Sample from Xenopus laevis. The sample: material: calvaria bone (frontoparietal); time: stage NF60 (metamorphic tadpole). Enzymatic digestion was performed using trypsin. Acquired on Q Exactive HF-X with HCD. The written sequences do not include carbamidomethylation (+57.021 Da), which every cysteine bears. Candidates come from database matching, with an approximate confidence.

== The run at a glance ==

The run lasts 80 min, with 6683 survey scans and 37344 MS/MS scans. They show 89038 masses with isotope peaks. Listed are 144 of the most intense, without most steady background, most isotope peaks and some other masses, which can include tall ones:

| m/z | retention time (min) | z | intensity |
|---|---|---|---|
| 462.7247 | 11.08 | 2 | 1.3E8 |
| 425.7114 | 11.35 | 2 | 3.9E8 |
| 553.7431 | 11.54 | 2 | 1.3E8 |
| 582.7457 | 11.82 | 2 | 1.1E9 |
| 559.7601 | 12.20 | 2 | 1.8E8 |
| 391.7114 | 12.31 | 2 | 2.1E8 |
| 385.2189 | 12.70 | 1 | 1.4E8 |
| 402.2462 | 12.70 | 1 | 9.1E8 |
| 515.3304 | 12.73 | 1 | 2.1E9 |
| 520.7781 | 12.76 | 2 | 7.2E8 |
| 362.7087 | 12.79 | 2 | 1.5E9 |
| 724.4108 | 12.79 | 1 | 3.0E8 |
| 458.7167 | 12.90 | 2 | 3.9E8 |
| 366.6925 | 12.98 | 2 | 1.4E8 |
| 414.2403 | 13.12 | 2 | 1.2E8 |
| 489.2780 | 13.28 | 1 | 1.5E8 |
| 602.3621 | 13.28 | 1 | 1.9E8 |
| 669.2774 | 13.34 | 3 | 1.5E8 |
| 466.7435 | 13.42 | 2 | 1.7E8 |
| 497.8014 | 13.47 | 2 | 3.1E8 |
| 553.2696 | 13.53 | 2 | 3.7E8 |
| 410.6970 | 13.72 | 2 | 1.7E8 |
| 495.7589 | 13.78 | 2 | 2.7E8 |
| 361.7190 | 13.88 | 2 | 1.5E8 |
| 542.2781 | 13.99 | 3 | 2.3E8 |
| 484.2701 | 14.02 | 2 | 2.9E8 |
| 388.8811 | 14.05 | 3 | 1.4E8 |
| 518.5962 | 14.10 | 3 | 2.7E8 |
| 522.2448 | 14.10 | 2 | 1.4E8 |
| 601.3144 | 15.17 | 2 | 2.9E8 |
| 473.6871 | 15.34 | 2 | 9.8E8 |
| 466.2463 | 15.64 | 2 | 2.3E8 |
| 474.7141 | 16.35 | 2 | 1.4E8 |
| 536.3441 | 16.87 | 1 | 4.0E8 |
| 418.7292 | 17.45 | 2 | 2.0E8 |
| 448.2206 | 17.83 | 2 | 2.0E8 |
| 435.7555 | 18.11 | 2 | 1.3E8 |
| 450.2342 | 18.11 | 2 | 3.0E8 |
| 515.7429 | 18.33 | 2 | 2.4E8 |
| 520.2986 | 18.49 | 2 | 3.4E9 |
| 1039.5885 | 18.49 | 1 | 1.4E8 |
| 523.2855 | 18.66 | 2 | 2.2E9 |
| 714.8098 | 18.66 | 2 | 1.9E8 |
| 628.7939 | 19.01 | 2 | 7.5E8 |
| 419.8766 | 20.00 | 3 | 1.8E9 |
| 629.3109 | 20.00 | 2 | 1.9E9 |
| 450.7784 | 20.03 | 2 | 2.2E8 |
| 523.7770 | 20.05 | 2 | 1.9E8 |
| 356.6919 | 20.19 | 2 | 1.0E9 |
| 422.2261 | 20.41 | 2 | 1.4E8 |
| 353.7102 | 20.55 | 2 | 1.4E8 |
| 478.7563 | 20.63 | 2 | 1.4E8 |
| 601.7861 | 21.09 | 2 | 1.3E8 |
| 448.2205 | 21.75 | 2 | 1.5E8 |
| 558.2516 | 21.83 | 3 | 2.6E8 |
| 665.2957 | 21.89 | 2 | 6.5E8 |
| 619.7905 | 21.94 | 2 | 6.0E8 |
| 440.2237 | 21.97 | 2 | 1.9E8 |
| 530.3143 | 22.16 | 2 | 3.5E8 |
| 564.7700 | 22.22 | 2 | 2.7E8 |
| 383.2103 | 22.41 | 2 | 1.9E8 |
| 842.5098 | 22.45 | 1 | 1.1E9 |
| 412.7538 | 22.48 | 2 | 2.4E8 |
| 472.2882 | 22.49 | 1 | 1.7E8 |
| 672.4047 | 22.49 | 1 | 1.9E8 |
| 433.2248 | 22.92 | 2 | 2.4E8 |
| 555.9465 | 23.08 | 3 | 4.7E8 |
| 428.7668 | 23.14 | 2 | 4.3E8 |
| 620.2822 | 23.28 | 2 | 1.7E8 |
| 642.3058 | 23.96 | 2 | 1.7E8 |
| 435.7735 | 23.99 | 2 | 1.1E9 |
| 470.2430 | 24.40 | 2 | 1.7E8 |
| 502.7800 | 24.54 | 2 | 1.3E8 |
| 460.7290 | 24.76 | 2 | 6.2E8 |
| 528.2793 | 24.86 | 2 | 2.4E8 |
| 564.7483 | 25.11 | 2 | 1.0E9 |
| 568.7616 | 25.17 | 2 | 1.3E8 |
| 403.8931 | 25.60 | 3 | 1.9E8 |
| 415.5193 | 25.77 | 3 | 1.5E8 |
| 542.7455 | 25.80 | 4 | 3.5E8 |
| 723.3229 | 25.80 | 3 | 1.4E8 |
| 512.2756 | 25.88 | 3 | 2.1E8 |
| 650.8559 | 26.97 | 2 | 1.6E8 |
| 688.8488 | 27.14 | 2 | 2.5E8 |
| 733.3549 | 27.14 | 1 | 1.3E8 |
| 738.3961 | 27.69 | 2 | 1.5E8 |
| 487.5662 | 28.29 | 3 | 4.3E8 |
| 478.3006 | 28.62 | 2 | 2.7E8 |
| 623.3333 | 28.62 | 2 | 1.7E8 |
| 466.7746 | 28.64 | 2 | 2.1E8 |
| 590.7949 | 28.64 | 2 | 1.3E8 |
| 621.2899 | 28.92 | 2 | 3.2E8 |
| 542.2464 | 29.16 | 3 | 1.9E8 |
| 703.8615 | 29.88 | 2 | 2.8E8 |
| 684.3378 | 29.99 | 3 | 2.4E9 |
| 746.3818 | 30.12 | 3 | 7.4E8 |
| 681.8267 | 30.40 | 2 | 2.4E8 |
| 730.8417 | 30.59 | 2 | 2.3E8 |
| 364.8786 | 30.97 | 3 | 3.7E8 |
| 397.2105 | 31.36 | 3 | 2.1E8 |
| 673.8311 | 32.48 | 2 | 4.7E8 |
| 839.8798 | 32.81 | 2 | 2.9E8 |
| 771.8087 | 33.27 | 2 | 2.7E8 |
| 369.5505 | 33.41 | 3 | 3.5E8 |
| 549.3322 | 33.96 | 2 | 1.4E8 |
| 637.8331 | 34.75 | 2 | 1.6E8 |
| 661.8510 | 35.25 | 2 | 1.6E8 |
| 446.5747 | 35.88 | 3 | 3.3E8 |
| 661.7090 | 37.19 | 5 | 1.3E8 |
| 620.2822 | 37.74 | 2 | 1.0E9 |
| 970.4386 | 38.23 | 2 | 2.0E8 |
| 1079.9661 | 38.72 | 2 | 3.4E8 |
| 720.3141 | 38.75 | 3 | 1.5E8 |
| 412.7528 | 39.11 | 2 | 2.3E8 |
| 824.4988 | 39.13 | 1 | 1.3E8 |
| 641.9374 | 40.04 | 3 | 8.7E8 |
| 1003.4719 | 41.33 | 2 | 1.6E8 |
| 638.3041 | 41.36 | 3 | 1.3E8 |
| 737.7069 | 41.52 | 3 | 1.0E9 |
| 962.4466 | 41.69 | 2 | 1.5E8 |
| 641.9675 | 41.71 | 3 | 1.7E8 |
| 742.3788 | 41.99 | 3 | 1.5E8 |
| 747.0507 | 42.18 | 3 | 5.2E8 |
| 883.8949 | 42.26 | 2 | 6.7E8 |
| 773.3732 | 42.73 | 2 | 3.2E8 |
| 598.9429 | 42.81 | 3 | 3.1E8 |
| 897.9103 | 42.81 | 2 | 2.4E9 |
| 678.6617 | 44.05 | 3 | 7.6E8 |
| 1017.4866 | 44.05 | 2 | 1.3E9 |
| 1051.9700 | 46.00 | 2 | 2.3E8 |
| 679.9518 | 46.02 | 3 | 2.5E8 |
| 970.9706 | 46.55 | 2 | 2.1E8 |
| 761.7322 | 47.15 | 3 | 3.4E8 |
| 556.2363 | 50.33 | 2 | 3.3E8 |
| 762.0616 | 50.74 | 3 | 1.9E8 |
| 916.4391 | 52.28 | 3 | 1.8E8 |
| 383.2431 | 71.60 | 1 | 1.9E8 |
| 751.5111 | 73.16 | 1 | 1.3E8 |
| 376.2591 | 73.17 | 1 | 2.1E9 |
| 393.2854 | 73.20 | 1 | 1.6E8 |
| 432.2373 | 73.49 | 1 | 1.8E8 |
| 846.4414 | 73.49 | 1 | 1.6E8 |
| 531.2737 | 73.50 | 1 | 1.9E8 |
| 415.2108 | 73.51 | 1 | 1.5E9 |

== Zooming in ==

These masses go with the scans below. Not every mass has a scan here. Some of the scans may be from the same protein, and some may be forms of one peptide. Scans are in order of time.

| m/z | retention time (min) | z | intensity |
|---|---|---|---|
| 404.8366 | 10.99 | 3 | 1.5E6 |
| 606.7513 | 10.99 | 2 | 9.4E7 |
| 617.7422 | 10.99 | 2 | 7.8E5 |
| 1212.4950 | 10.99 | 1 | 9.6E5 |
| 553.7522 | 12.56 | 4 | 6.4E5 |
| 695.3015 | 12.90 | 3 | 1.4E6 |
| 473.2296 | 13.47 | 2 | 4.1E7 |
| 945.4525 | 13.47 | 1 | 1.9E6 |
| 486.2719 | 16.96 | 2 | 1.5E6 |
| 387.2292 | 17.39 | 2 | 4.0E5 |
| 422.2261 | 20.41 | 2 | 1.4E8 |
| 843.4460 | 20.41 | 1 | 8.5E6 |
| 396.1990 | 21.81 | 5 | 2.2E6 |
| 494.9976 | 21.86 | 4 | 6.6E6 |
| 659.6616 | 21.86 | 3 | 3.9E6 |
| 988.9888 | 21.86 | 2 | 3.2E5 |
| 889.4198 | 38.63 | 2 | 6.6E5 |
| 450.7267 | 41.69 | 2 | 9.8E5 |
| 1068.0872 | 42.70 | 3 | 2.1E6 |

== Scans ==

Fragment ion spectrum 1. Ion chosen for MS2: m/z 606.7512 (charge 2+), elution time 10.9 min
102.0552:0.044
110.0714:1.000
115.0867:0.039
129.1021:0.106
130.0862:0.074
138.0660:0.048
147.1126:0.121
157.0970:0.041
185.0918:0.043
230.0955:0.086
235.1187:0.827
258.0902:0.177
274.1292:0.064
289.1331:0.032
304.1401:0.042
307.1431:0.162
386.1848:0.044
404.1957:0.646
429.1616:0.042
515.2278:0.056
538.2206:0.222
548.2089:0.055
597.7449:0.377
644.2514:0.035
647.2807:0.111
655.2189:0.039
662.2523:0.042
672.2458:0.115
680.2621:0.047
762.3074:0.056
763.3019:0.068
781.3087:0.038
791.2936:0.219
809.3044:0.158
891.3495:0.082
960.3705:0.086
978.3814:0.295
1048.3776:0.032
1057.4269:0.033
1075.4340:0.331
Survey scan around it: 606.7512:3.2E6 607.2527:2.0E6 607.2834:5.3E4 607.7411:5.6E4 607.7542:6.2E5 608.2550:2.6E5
Candidate: HPSEDNEPCK
Assignment confidence: near certain, 99%
Protein: Alpha-2-antiplasmin isoform X1 (serpinf2.L, A0A1L8HD88)
Annotation:
102.0552:0.044 immonium E
110.0714:1.000 immonium H
115.0867:0.039 ?
129.1021:0.106 y_1-H2O
130.0862:0.074 y_1-NH3
138.0660:0.048 ?
147.1126:0.121 y_1
157.0970:0.041 int(PS-CO)
185.0918:0.043 int(PS)
230.0955:0.086 int(PC-CO)
235.1187:0.827 b_2
258.0902:0.177 int(PC)
274.1292:0.064 ?
289.1331:0.032 y_2-H2O
304.1401:0.042 b_3-H2O
307.1431:0.162 y_2
386.1848:0.044 y_3-H2O
404.1957:0.646 y_3
429.1616:0.042 int(PSED)
515.2278:0.056 y_4-H2O
538.2206:0.222 y_9^2+
548.2089:0.055 b_5-H2O
597.7449:0.377 precursor-H2O^2+
644.2514:0.035 ?
647.2807:0.111 y_5
655.2189:0.039 ?
662.2523:0.042 b_6-H2O
672.2458:0.115 int(PSEDNE)
680.2621:0.047 b_6
762.3074:0.056 y_6
763.3019:0.068 ?
781.3087:0.038 a_7
791.2936:0.219 b_7-H2O
809.3044:0.158 b_7
891.3495:0.082 y_7
960.3705:0.086 y_8-H2O
978.3814:0.295 y_8
1048.3776:0.032 b_9-H2O
1057.4269:0.033 y_9-H2O
1075.4340:0.331 y_9

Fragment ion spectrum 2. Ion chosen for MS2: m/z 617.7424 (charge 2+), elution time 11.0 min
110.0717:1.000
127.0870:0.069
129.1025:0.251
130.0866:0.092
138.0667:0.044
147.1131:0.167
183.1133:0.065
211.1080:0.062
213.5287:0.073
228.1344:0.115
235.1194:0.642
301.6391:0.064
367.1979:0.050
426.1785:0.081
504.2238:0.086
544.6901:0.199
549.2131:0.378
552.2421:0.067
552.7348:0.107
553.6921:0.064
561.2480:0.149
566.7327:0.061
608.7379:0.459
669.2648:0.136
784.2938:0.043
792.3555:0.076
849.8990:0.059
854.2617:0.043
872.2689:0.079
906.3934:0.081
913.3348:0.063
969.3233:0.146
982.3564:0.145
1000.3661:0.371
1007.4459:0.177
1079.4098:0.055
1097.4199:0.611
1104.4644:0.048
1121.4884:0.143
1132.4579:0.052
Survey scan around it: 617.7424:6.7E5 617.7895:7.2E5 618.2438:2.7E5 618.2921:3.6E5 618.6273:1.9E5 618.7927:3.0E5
Against scan 1, the neutral mass is about 21.98 Da heavier. The peaks in common include that scan's b_2 and y_1. Shifted by that mass: scan 1's y_5 to 669.2648, y_6 to 784.2938, y_7 to 913.3348, y_8 to 1000.3661, y_9 to 1097.4199.
Candidate: HPSEDNEPCK with a sodium ion in place of a proton (+21.982 Da); the site is not settled
Assignment confidence: very likely, 90%
Protein: Alpha-2-antiplasmin isoform X1 (serpinf2.L, A0A1L8HD88)
Annotation:
110.0717:1.000 immonium H
127.0870:0.069 ?
129.1025:0.251 y_1-H2O
130.0866:0.092 y_1-NH3
138.0667:0.044 ?
147.1131:0.167 y_1
183.1133:0.065 ?
211.1080:0.062 ?
213.5287:0.073 ?
228.1344:0.115 ?
235.1194:0.642 b_2
301.6391:0.064 ?
367.1979:0.050 ?
426.1785:0.081 ?
504.2238:0.086 ?
544.6901:0.199 b_9^2+
549.2131:0.378 y_9^2+
552.2421:0.067 ?
552.7348:0.107 ?
553.6921:0.064 ?
561.2480:0.149 ?
566.7327:0.061 ?
608.7379:0.459 precursor-H2O^2+
669.2648:0.136 y_5
784.2938:0.043 y_6
792.3555:0.076 ?
849.8990:0.059 ?
854.2617:0.043 ?
872.2689:0.079 ?
906.3934:0.081 ?
913.3348:0.063 y_7
969.3233:0.146 ?
982.3564:0.145 y_8-H2O
1000.3661:0.371 y_8
1007.4459:0.177 ?
1079.4098:0.055 y_9-H2O
1097.4199:0.611 y_9
1104.4644:0.048 ?
1121.4884:0.143 ?
1132.4579:0.052 ?

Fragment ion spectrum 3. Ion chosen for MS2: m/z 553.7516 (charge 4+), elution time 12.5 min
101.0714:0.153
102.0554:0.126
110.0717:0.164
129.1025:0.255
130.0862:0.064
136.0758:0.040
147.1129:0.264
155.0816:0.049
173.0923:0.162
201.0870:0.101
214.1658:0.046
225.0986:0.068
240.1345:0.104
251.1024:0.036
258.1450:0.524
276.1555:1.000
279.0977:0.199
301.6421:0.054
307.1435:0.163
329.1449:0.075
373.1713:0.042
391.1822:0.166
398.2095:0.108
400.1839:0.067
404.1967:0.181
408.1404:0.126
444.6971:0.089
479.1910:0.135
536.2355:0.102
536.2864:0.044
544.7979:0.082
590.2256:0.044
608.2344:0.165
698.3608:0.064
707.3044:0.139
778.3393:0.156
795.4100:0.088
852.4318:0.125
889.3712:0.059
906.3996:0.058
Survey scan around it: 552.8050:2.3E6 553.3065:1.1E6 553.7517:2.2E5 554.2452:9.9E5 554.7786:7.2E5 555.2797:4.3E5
Against scan 1, the neutral mass is about 999.49 Da heavier. The peaks in common include scan 1's y_1, y_2 and y_3.
Candidate: KLEEGADEKHPSEDNEPCK
Assignment confidence: toss-up, 60%
Protein: Alpha-2-antiplasmin isoform X1 (serpinf2.L, A0A1L8HD88), if the peptide is right
Annotation:
101.0714:0.153 ?
102.0554:0.126 immonium E
110.0717:0.164 immonium H
129.1025:0.255 y_1-H2O
130.0862:0.064 y_1-NH3
136.0758:0.040 ?
147.1129:0.264 y_1
155.0816:0.049 ?
173.0923:0.162 ?
201.0870:0.101 ?
214.1658:0.046 ?
225.0986:0.068 ?
240.1345:0.104 ?
251.1024:0.036 ?
258.1450:0.524 ?
276.1555:1.000 ?
279.0977:0.199 ?
301.6421:0.054 ?
307.1435:0.163 y_2
329.1449:0.075 ?
373.1713:0.042 ?
391.1822:0.166 ?
398.2095:0.108 ?
400.1839:0.067 ?
404.1967:0.181 y_3
408.1404:0.126 ?
444.6971:0.089 ?
479.1910:0.135 ?
536.2355:0.102 ?
536.2864:0.044 ?
544.7979:0.082 ?
590.2256:0.044 ?
608.2344:0.165 ?
698.3608:0.064 ?
707.3044:0.139 ?
778.3393:0.156 ?
795.4100:0.088 ?
852.4318:0.125 ?
889.3712:0.059 ?
906.3996:0.058 ?
Probable co-eluting peptide: AEQAVEGDCK [z=2] - b_2 201.0870, b_3 329.1449, b_4 400.1839, y_4 479.1910, y_5 608.2344, y_6 707.3044, y_7 778.3393, y_8 906.3996

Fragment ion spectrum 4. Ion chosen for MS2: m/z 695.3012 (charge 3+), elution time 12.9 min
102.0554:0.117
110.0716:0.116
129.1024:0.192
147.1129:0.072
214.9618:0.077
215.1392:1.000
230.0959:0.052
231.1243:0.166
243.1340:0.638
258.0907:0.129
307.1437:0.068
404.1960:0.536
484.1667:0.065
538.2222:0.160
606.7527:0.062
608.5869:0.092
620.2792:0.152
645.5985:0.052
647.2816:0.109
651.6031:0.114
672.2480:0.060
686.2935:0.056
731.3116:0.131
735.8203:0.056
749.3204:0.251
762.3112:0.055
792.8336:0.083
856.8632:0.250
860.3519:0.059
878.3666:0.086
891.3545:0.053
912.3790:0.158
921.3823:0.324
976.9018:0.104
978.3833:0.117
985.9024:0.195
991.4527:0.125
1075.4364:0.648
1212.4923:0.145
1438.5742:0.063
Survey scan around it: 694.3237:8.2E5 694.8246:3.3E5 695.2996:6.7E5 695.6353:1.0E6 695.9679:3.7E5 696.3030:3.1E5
Against scan 1, this peptide measures about 871.39 Da heavier. The peaks in common include scan 1's y_2, y_3, y_5, y_6, y_7, y_8, y_9 and y_9^2+.
Candidate: LEEGADEKHPSEDNEPCK
Assignment confidence: near certain, 99%
Protein: Alpha-2-antiplasmin isoform X1 (serpinf2.L, A0A1L8HD88)
Annotation:
102.0554:0.117 immonium E
110.0716:0.116 immonium H
129.1024:0.192 y_1-H2O
147.1129:0.072 y_1
214.9618:0.077 ?
215.1392:1.000 a_2
230.0959:0.052 int(PC-CO)
231.1243:0.166 ?
243.1340:0.638 b_2
258.0907:0.129 int(PC)
307.1437:0.068 y_2
404.1960:0.536 y_3
484.1667:0.065 ?
538.2222:0.160 y_9^2+
606.7527:0.062 y_10^2+
608.5869:0.092 ?
620.2792:0.152 ?
645.5985:0.052 ?
647.2816:0.109 y_5
651.6031:0.114 ?
672.2480:0.060 int(PSEDNE)
686.2935:0.056 ?
731.3116:0.131 ?
735.8203:0.056 ?
749.3204:0.251 ?
762.3112:0.055 y_6
792.8336:0.083 y_13^2+
856.8632:0.250 y_15^2+
860.3519:0.059 ?
878.3666:0.086 ?
891.3545:0.053 y_7
912.3790:0.158 y_16-H2O^2+
921.3823:0.324 y_16^2+
976.9018:0.104 y_17-H2O^2+
978.3833:0.117 y_8
985.9024:0.195 y_17^2+
991.4527:0.125 b_9-H2O
1075.4364:0.648 y_9
1212.4923:0.145 y_10
1438.5742:0.063 ?

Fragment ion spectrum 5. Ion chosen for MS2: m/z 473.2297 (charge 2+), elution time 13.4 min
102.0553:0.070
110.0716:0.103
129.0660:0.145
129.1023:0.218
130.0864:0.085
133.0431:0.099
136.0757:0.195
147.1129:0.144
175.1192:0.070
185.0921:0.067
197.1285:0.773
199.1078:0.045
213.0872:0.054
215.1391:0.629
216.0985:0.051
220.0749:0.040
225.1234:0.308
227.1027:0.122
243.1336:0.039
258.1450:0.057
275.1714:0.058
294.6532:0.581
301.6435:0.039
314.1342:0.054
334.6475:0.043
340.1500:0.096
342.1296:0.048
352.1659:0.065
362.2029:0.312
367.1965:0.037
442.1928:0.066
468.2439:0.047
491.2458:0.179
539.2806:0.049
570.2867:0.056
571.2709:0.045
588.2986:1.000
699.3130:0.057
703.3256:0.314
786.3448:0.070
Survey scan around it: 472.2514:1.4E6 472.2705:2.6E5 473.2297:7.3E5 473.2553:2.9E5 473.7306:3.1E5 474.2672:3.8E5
Candidate: EIDPESQK
Assignment confidence: near certain, 99%
Protein: Alpha-2-antiplasmin isoform X1 (serpinf2.L, A0A1L8HD88)
Annotation:
102.0553:0.070 a_1
110.0716:0.103 ?
129.0660:0.145 ?
129.1023:0.218 y_1-H2O
130.0864:0.085 y_1-NH3
133.0431:0.099 ?
136.0757:0.195 ?
147.1129:0.144 y_1
175.1192:0.070 ?
185.0921:0.067 int(DP-CO)
197.1285:0.773 ?
199.1078:0.045 int(PE-CO)
213.0872:0.054 int(DP)
215.1391:0.629 a_2
216.0985:0.051 int(SQ)
220.0749:0.040 ?
225.1234:0.308 b_2-H2O
227.1027:0.122 int(PE)
243.1336:0.039 b_2
258.1450:0.057 y_2-NH3
275.1714:0.058 y_2
294.6532:0.581 y_5^2+
301.6435:0.039 ?
314.1342:0.054 int(PES)
334.6475:0.043 ?
340.1500:0.096 b_3-H2O
342.1296:0.048 int(DPE)
352.1659:0.065 y_6^2+
362.2029:0.312 y_3
367.1965:0.037 ?
442.1928:0.066 int(PESQ)
468.2439:0.047 ?
491.2458:0.179 y_4
539.2806:0.049 ?
570.2867:0.056 y_5-H2O
571.2709:0.045 y_5-NH3
588.2986:1.000 y_5
699.3130:0.057 ?
703.3256:0.314 y_6
786.3448:0.070 ?

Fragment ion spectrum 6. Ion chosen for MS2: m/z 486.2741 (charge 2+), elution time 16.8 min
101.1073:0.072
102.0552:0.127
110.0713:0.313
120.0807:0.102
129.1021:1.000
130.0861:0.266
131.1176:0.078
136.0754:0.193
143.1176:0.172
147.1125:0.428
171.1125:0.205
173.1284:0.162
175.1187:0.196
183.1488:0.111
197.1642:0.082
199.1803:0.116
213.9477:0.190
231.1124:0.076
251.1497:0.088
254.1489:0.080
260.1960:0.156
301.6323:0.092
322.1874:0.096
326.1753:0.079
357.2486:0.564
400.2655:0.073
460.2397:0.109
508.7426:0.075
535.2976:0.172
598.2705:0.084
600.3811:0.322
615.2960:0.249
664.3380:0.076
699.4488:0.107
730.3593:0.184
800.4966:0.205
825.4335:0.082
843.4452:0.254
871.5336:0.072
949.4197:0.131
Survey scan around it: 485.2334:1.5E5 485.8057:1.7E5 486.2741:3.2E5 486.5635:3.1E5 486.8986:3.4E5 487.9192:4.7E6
Candidate: KLEEDPLK
Assignment confidence: near certain, 99%
Protein: Alpha-2-antiplasmin isoform X1 (serpinf2.L, A0A1L8HD88)
Annotation:
101.1073:0.072 a_1
102.0552:0.127 immonium E
110.0713:0.313 ?
120.0807:0.102 ?
129.1021:1.000 y_1-H2O
130.0861:0.266 y_1-NH3
131.1176:0.078 ?
136.0754:0.193 ?
143.1176:0.172 ?
147.1125:0.428 y_1
171.1125:0.205 ?
173.1284:0.162 ?
175.1187:0.196 ?
183.1488:0.111 ?
197.1642:0.082 ?
199.1803:0.116 ?
213.9477:0.190 ?
231.1124:0.076 ?
251.1497:0.088 ?
254.1489:0.080 ?
260.1960:0.156 y_2
301.6323:0.092 ?
322.1874:0.096 ?
326.1753:0.079 ?
357.2486:0.564 y_3
400.2655:0.073 ?
460.2397:0.109 ?
508.7426:0.075 ?
535.2976:0.172 ?
598.2705:0.084 b_5-NH3
600.3811:0.322 ?
615.2960:0.249 b_5
664.3380:0.076 ?
699.4488:0.107 ?
730.3593:0.184 y_6
800.4966:0.205 ?
825.4335:0.082 b_7
843.4452:0.254 y_7
871.5336:0.072 ?
949.4197:0.131 ?

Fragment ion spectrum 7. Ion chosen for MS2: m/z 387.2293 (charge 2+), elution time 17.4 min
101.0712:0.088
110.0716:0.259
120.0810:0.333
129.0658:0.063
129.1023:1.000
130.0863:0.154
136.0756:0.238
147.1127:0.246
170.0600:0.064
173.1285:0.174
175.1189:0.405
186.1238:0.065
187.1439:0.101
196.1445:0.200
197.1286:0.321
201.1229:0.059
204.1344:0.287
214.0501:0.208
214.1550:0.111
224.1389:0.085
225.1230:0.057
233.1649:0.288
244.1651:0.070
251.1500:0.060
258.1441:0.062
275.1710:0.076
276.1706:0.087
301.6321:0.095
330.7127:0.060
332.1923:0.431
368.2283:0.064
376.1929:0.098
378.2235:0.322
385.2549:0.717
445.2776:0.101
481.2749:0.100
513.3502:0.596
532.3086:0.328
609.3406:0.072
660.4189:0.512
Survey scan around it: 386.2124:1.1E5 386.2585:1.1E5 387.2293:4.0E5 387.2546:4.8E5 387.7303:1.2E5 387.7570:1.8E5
Candidate: QLSLGAGK
Assignment confidence: near certain, 99%
Protein: Alpha-2-antiplasmin isoform X1 (serpinf2.L, A0A1L8HD88)
Annotation:
101.0712:0.088 a_1
110.0716:0.259 ?
120.0810:0.333 ?
129.0658:0.063 ?
129.1023:1.000 y_1-H2O
130.0863:0.154 y_1-NH3
136.0756:0.238 ?
147.1127:0.246 y_1
170.0600:0.064 ?
173.1285:0.174 ?
175.1189:0.405 ?
186.1238:0.065 y_2-H2O
187.1439:0.101 ?
196.1445:0.200 ?
197.1286:0.321 ?
201.1229:0.059 ?
204.1344:0.287 y_2
214.0501:0.208 ?
214.1550:0.111 a_2
224.1389:0.085 b_2-H2O
225.1230:0.057 b_2-NH3
233.1649:0.288 ?
244.1651:0.070 ?
251.1500:0.060 ?
258.1441:0.062 y_3-NH3
275.1710:0.076 y_3
276.1706:0.087 ?
301.6321:0.095 ?
330.7127:0.060 ?
332.1923:0.431 y_4
368.2283:0.064 ?
376.1929:0.098 ?
378.2235:0.322 precursor-H2O^2+
385.2549:0.717 ?
445.2776:0.101 y_5
481.2749:0.100 b_5-H2O
513.3502:0.596 ?
532.3086:0.328 y_6
609.3406:0.072 b_7-H2O
660.4189:0.512 ?

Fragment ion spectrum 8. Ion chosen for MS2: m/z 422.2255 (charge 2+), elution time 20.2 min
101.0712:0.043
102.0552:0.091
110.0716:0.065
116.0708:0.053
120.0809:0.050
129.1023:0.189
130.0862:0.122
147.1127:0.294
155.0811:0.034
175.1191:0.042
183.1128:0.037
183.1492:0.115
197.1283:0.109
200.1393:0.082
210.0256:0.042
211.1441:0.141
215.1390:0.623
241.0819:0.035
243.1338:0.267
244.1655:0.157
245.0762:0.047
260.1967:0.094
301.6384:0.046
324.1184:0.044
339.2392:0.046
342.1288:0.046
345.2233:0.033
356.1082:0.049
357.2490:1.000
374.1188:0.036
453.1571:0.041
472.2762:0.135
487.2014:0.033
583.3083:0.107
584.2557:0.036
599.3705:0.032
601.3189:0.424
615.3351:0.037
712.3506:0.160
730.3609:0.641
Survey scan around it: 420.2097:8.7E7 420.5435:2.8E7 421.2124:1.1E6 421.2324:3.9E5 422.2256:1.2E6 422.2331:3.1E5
Relative to scan 6, this peptide measures about 128.10 Da lighter. Recurring here: that scan's y_1, y_2, y_3 and y_6. Moved by the same mass: that scan's b_5 to 487.2014 (b_4 here).
Candidate: LEEDPLK
Assignment confidence: near certain, 99%
Protein: Alpha-2-antiplasmin isoform X1 (serpinf2.L, A0A1L8HD88)
Annotation:
101.0712:0.043 ?
102.0552:0.091 immonium E
110.0716:0.065 ?
116.0708:0.053 ?
120.0809:0.050 ?
129.1023:0.189 y_1-H2O
130.0862:0.122 y_1-NH3
147.1127:0.294 y_1
155.0811:0.034 ?
175.1191:0.042 ?
183.1128:0.037 ?
183.1492:0.115 int(PL-CO)
197.1283:0.109 ?
200.1393:0.082 ?
210.0256:0.042 ?
211.1441:0.141 int(PL)
215.1390:0.623 a_2
241.0819:0.035 ?
243.1338:0.267 b_2
244.1655:0.157 ?
245.0762:0.047 int(ED)
260.1967:0.094 y_2
301.6384:0.046 ?
324.1184:0.044 int(EDP-H2O)
339.2392:0.046 y_3-H2O
342.1288:0.046 int(EDP)
345.2233:0.033 ?
356.1082:0.049 int(EED-H2O)
357.2490:1.000 y_3
374.1188:0.036 int(EED)
453.1571:0.041 ?
472.2762:0.135 y_4
487.2014:0.033 b_4
583.3083:0.107 y_5-H2O
584.2557:0.036 b_5
599.3705:0.032 ?
601.3189:0.424 y_5
615.3351:0.037 ?
712.3506:0.160 y_6-H2O
730.3609:0.641 y_6

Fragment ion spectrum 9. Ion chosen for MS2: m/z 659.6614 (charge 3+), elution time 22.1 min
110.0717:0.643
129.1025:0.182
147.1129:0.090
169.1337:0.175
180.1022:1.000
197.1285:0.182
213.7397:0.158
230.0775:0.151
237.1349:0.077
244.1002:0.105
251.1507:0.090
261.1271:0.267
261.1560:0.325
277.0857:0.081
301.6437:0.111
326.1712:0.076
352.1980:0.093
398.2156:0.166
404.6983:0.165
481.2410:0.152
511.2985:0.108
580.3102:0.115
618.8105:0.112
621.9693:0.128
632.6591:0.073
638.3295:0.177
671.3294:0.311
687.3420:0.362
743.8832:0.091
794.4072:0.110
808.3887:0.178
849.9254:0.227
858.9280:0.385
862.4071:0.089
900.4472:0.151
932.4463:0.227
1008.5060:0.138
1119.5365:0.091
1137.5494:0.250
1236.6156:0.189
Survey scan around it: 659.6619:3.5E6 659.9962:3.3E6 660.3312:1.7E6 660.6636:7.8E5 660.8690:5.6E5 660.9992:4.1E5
Candidate: LM(+15.99)ETLHVESLHCLHNK
Assignment confidence: near certain, 99%
Protein: Alpha-2-antiplasmin isoform X1 (serpinf2.L, A0A1L8HD88)
Annotation:
110.0717:0.643 immonium H
129.1025:0.182 y_1-H2O
147.1129:0.090 y_1
169.1337:0.175 ?
180.1022:1.000 ?
197.1285:0.182 b_2-CH4SO
213.7397:0.158 ?
230.0775:0.151 ?
237.1349:0.077 int(HV)
244.1002:0.105 ?
251.1507:0.090 int(LH)
261.1271:0.267 b_2
261.1560:0.325 y_2
277.0857:0.081 int(M(+15.99)E)
301.6437:0.111 ?
326.1712:0.076 b_3-CH4SO
352.1980:0.093 int(TLH)
398.2156:0.166 y_3
404.6983:0.165 y_6^2+
481.2410:0.152 int(ETLH)
511.2985:0.108 y_4
580.3102:0.115 ?
618.8105:0.112 y_10^2+
621.9693:0.128 y_15^3+
632.6591:0.073 ?
638.3295:0.177 precursor-CH4SO^3+
671.3294:0.311 y_5
687.3420:0.362 y_11^2+
743.8832:0.091 y_12^2+
794.4072:0.110 y_13^2+
808.3887:0.178 y_6
849.9254:0.227 y_14-H2O^2+
858.9280:0.385 ?
862.4071:0.089 ?
900.4472:0.151 y_15-CH4SO^2+
932.4463:0.227 y_15^2+
1008.5060:0.138 y_8
1119.5365:0.091 y_9-H2O
1137.5494:0.250 y_9
1236.6156:0.189 y_10

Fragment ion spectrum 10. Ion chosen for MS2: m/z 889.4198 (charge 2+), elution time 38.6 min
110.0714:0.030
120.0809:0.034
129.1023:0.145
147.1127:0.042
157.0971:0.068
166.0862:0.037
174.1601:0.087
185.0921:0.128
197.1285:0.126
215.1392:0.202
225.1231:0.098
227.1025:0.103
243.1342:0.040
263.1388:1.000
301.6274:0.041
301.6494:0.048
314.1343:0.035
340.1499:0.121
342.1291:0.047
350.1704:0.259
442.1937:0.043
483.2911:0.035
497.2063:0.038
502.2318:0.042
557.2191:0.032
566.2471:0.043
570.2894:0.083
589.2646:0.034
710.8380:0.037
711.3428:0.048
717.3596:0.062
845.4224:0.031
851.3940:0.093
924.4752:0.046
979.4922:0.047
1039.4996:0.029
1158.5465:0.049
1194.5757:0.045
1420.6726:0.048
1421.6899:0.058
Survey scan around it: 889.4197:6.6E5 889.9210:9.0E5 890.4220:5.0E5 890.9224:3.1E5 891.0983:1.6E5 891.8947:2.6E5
Compared with scan 5, this peptide measures about 832.38 Da heavier. Recurring here: scan 5's b_2. Shifted by that mass, divided by the ion's charge: that scan's y_1 to 979.4922 (y_9 here), y_3 to 1194.5757 (y_11 here), y_5 to 1420.6726 (y_13 here), y_5^2+ to 710.8380 (y_13^2+ here).
Candidate: EIDPESQKPSAVM(+15.99)SPF
Assignment confidence: very likely, 95%
Protein: Alpha-2-antiplasmin isoform X1 (serpinf2.L, A0A1L8HD88)
Annotation:
110.0714:0.030 ?
120.0809:0.034 immonium F
129.1023:0.145 ?
147.1127:0.042 ?
157.0971:0.068 int(PS-CO)
166.0862:0.037 y_1
174.1601:0.087 ?
185.0921:0.128 int(PS)
197.1285:0.126 ?
215.1392:0.202 a_2
225.1231:0.098 b_2-H2O
227.1025:0.103 int(PE)
243.1342:0.040 b_2
263.1388:1.000 y_2
301.6274:0.041 ?
301.6494:0.048 ?
314.1343:0.035 int(PES)
340.1499:0.121 b_3-H2O
342.1291:0.047 int(DPE)
350.1704:0.259 y_3
442.1937:0.043 int(PESQ)
483.2911:0.035 ?
497.2063:0.038 y_4
502.2318:0.042 int(PSAVM(+15.99))
557.2191:0.032 ?
566.2471:0.043 b_5-H2O
570.2894:0.083 int(PESQK)
589.2646:0.034 int(PSAVM(+15.99)S)
710.8380:0.037 y_13^2+
711.3428:0.048 y_13^2+ 13C
717.3596:0.062 ?
845.4224:0.031 ?
851.3940:0.093 y_8
924.4752:0.046 ?
979.4922:0.047 y_9
1039.4996:0.029 ?
1158.5465:0.049 ?
1194.5757:0.045 y_11
1420.6726:0.048 y_13
1421.6899:0.058 ?

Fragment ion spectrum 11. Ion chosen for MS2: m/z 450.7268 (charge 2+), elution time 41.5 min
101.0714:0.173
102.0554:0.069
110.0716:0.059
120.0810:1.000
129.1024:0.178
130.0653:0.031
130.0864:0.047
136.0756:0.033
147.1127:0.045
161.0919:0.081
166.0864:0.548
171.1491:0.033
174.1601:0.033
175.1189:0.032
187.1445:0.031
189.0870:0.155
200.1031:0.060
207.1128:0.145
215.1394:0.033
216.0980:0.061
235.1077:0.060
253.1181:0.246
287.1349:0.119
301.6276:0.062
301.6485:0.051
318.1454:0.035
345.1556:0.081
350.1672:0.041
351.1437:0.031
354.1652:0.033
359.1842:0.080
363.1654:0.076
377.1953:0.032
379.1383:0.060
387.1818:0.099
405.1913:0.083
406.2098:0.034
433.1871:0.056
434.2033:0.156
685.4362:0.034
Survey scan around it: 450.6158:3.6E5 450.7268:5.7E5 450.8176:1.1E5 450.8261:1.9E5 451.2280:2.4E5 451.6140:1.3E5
Candidate: FSQAITSF
Assignment confidence: near certain, 99%
Protein: Alpha-2-antiplasmin isoform X1 (serpinf2.L, A0A1L8HD88)
Annotation:
101.0714:0.173 immonium Q
102.0554:0.069 ?
110.0716:0.059 ?
120.0810:1.000 immonium F
129.1024:0.178 ?
130.0653:0.031 ?
130.0864:0.047 ?
136.0756:0.033 ?
147.1127:0.045 ?
161.0919:0.081 int(TS-CO)
166.0864:0.548 y_1
171.1491:0.033 ?
174.1601:0.033 ?
175.1189:0.032 ?
187.1445:0.031 int(IT-CO)
189.0870:0.155 int(TS)
200.1031:0.060 int(QA)
207.1128:0.145 a_2
215.1394:0.033 int(IT)
216.0980:0.061 int(SQ)
235.1077:0.060 b_2
253.1181:0.246 y_2
287.1349:0.119 int(SQA)
301.6276:0.062 ?
301.6485:0.051 ?
318.1454:0.035 ?
345.1556:0.081 b_3-H2O
350.1672:0.041 ?
351.1437:0.031 ?
354.1652:0.033 y_3
359.1842:0.080 ?
363.1654:0.076 b_3
377.1953:0.032 ?
379.1383:0.060 ?
387.1818:0.099 ?
405.1913:0.083 ?
406.2098:0.034 a_4
433.1871:0.056 ?
434.2033:0.156 b_4
685.4362:0.034 ?

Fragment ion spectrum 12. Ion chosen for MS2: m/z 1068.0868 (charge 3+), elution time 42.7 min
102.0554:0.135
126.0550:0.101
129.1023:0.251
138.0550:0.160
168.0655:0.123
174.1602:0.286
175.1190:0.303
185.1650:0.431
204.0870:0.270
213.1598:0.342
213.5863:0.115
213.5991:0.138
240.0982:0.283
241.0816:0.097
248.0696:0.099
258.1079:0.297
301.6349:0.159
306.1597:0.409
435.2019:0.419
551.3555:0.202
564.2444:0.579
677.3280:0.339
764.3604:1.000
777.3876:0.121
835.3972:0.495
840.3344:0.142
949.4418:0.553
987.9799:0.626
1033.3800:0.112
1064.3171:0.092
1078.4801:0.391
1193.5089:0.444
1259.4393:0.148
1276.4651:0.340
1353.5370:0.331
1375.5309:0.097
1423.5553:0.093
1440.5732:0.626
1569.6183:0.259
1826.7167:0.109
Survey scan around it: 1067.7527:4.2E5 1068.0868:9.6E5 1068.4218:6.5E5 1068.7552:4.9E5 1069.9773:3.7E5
Candidate: LVMDDNDDDNEVEQESCDENASLEEMR selected as M+1
Assignment confidence: near certain, 99%
Protein: Alpha-2-antiplasmin isoform X1 (serpinf2.L, A0A1L8HD88)
Annotation:
102.0554:0.135 immonium E
126.0550:0.101 ?
129.1023:0.251 ?
138.0550:0.160 ?
168.0655:0.123 ?
174.1602:0.286 ?
175.1190:0.303 y_1
185.1650:0.431 a_2
204.0870:0.270 ?
213.1598:0.342 b_2
213.5863:0.115 ?
213.5991:0.138 ?
240.0982:0.283 int(EQ-H2O)
241.0816:0.097 ?
248.0696:0.099 int(SC)
258.1079:0.297 int(EQ)
301.6349:0.159 ?
306.1597:0.409 y_2
435.2019:0.419 y_3
551.3555:0.202 ?
564.2444:0.579 y_4
677.3280:0.339 y_5
764.3604:1.000 y_6
777.3876:0.121 ?
835.3972:0.495 y_7
840.3344:0.142 y_14-H2O^2+
949.4418:0.553 y_8
987.9799:0.626 ?
1033.3800:0.112 b_9
1064.3171:0.092 ?
1078.4801:0.391 y_9
1193.5089:0.444 y_10
1259.4393:0.148 b_11-NH3
1276.4651:0.340 b_11
1353.5370:0.331 y_11
1375.5309:0.097 b_12
1423.5553:0.093 y_12-NH3
1440.5732:0.626 y_12
1569.6183:0.259 y_13
1826.7167:0.109 y_15

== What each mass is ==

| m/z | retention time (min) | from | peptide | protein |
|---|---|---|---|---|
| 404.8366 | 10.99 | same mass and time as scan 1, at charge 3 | HPSEDNEPCK | serpinf2.L |
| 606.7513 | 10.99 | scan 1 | HPSEDNEPCK | serpinf2.L |
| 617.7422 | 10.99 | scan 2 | HPSEDNEPCK plus a sodium ion in place of a proton (+21.982 Da), site not determined | serpinf2.L |
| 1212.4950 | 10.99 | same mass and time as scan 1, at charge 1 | HPSEDNEPCK | serpinf2.L |
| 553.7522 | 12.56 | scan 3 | KLEEGADEKHPSEDNEPCK (uncertain) | serpinf2.L, if the peptide is right |
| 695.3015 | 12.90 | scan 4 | LEEGADEKHPSEDNEPCK | serpinf2.L |
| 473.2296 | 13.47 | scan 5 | EIDPESQK | serpinf2.L |
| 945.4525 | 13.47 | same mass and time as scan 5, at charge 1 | EIDPESQK | serpinf2.L |
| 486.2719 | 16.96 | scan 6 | KLEEDPLK | serpinf2.L |
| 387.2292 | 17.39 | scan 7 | QLSLGAGK | serpinf2.L |
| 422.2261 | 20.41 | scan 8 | LEEDPLK | serpinf2.L |
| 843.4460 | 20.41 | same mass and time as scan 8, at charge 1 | LEEDPLK | serpinf2.L |
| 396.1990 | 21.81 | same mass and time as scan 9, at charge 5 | LM(+15.99)ETLHVESLHCLHNK | serpinf2.L |
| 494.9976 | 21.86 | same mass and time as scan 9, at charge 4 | LM(+15.99)ETLHVESLHCLHNK | serpinf2.L |
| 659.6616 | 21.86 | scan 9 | LM(+15.99)ETLHVESLHCLHNK | serpinf2.L |
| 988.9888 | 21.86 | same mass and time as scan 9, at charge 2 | LM(+15.99)ETLHVESLHCLHNK | serpinf2.L |
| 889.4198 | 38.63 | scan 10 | EIDPESQKPSAVM(+15.99)SPF | serpinf2.L |
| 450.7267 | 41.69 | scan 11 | FSQAITSF | serpinf2.L |
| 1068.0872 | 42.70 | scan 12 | LVMDDNDDDNEVEQESCDENASLEEMR selected as M+1 | serpinf2.L |

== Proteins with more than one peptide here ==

- Scans 1, 2, 4, 5, 6, 7, 8, 9, 10, 11 and 12: 10 peptides of Alpha-2-antiplasmin isoform X1 (serpinf2.L, A0A1L8HD88). These scans cover residues 160-167, 169-213, 215-222, 229-244, 252-259 and 265-280 of its 591 residues. Scan 3 may belong here too.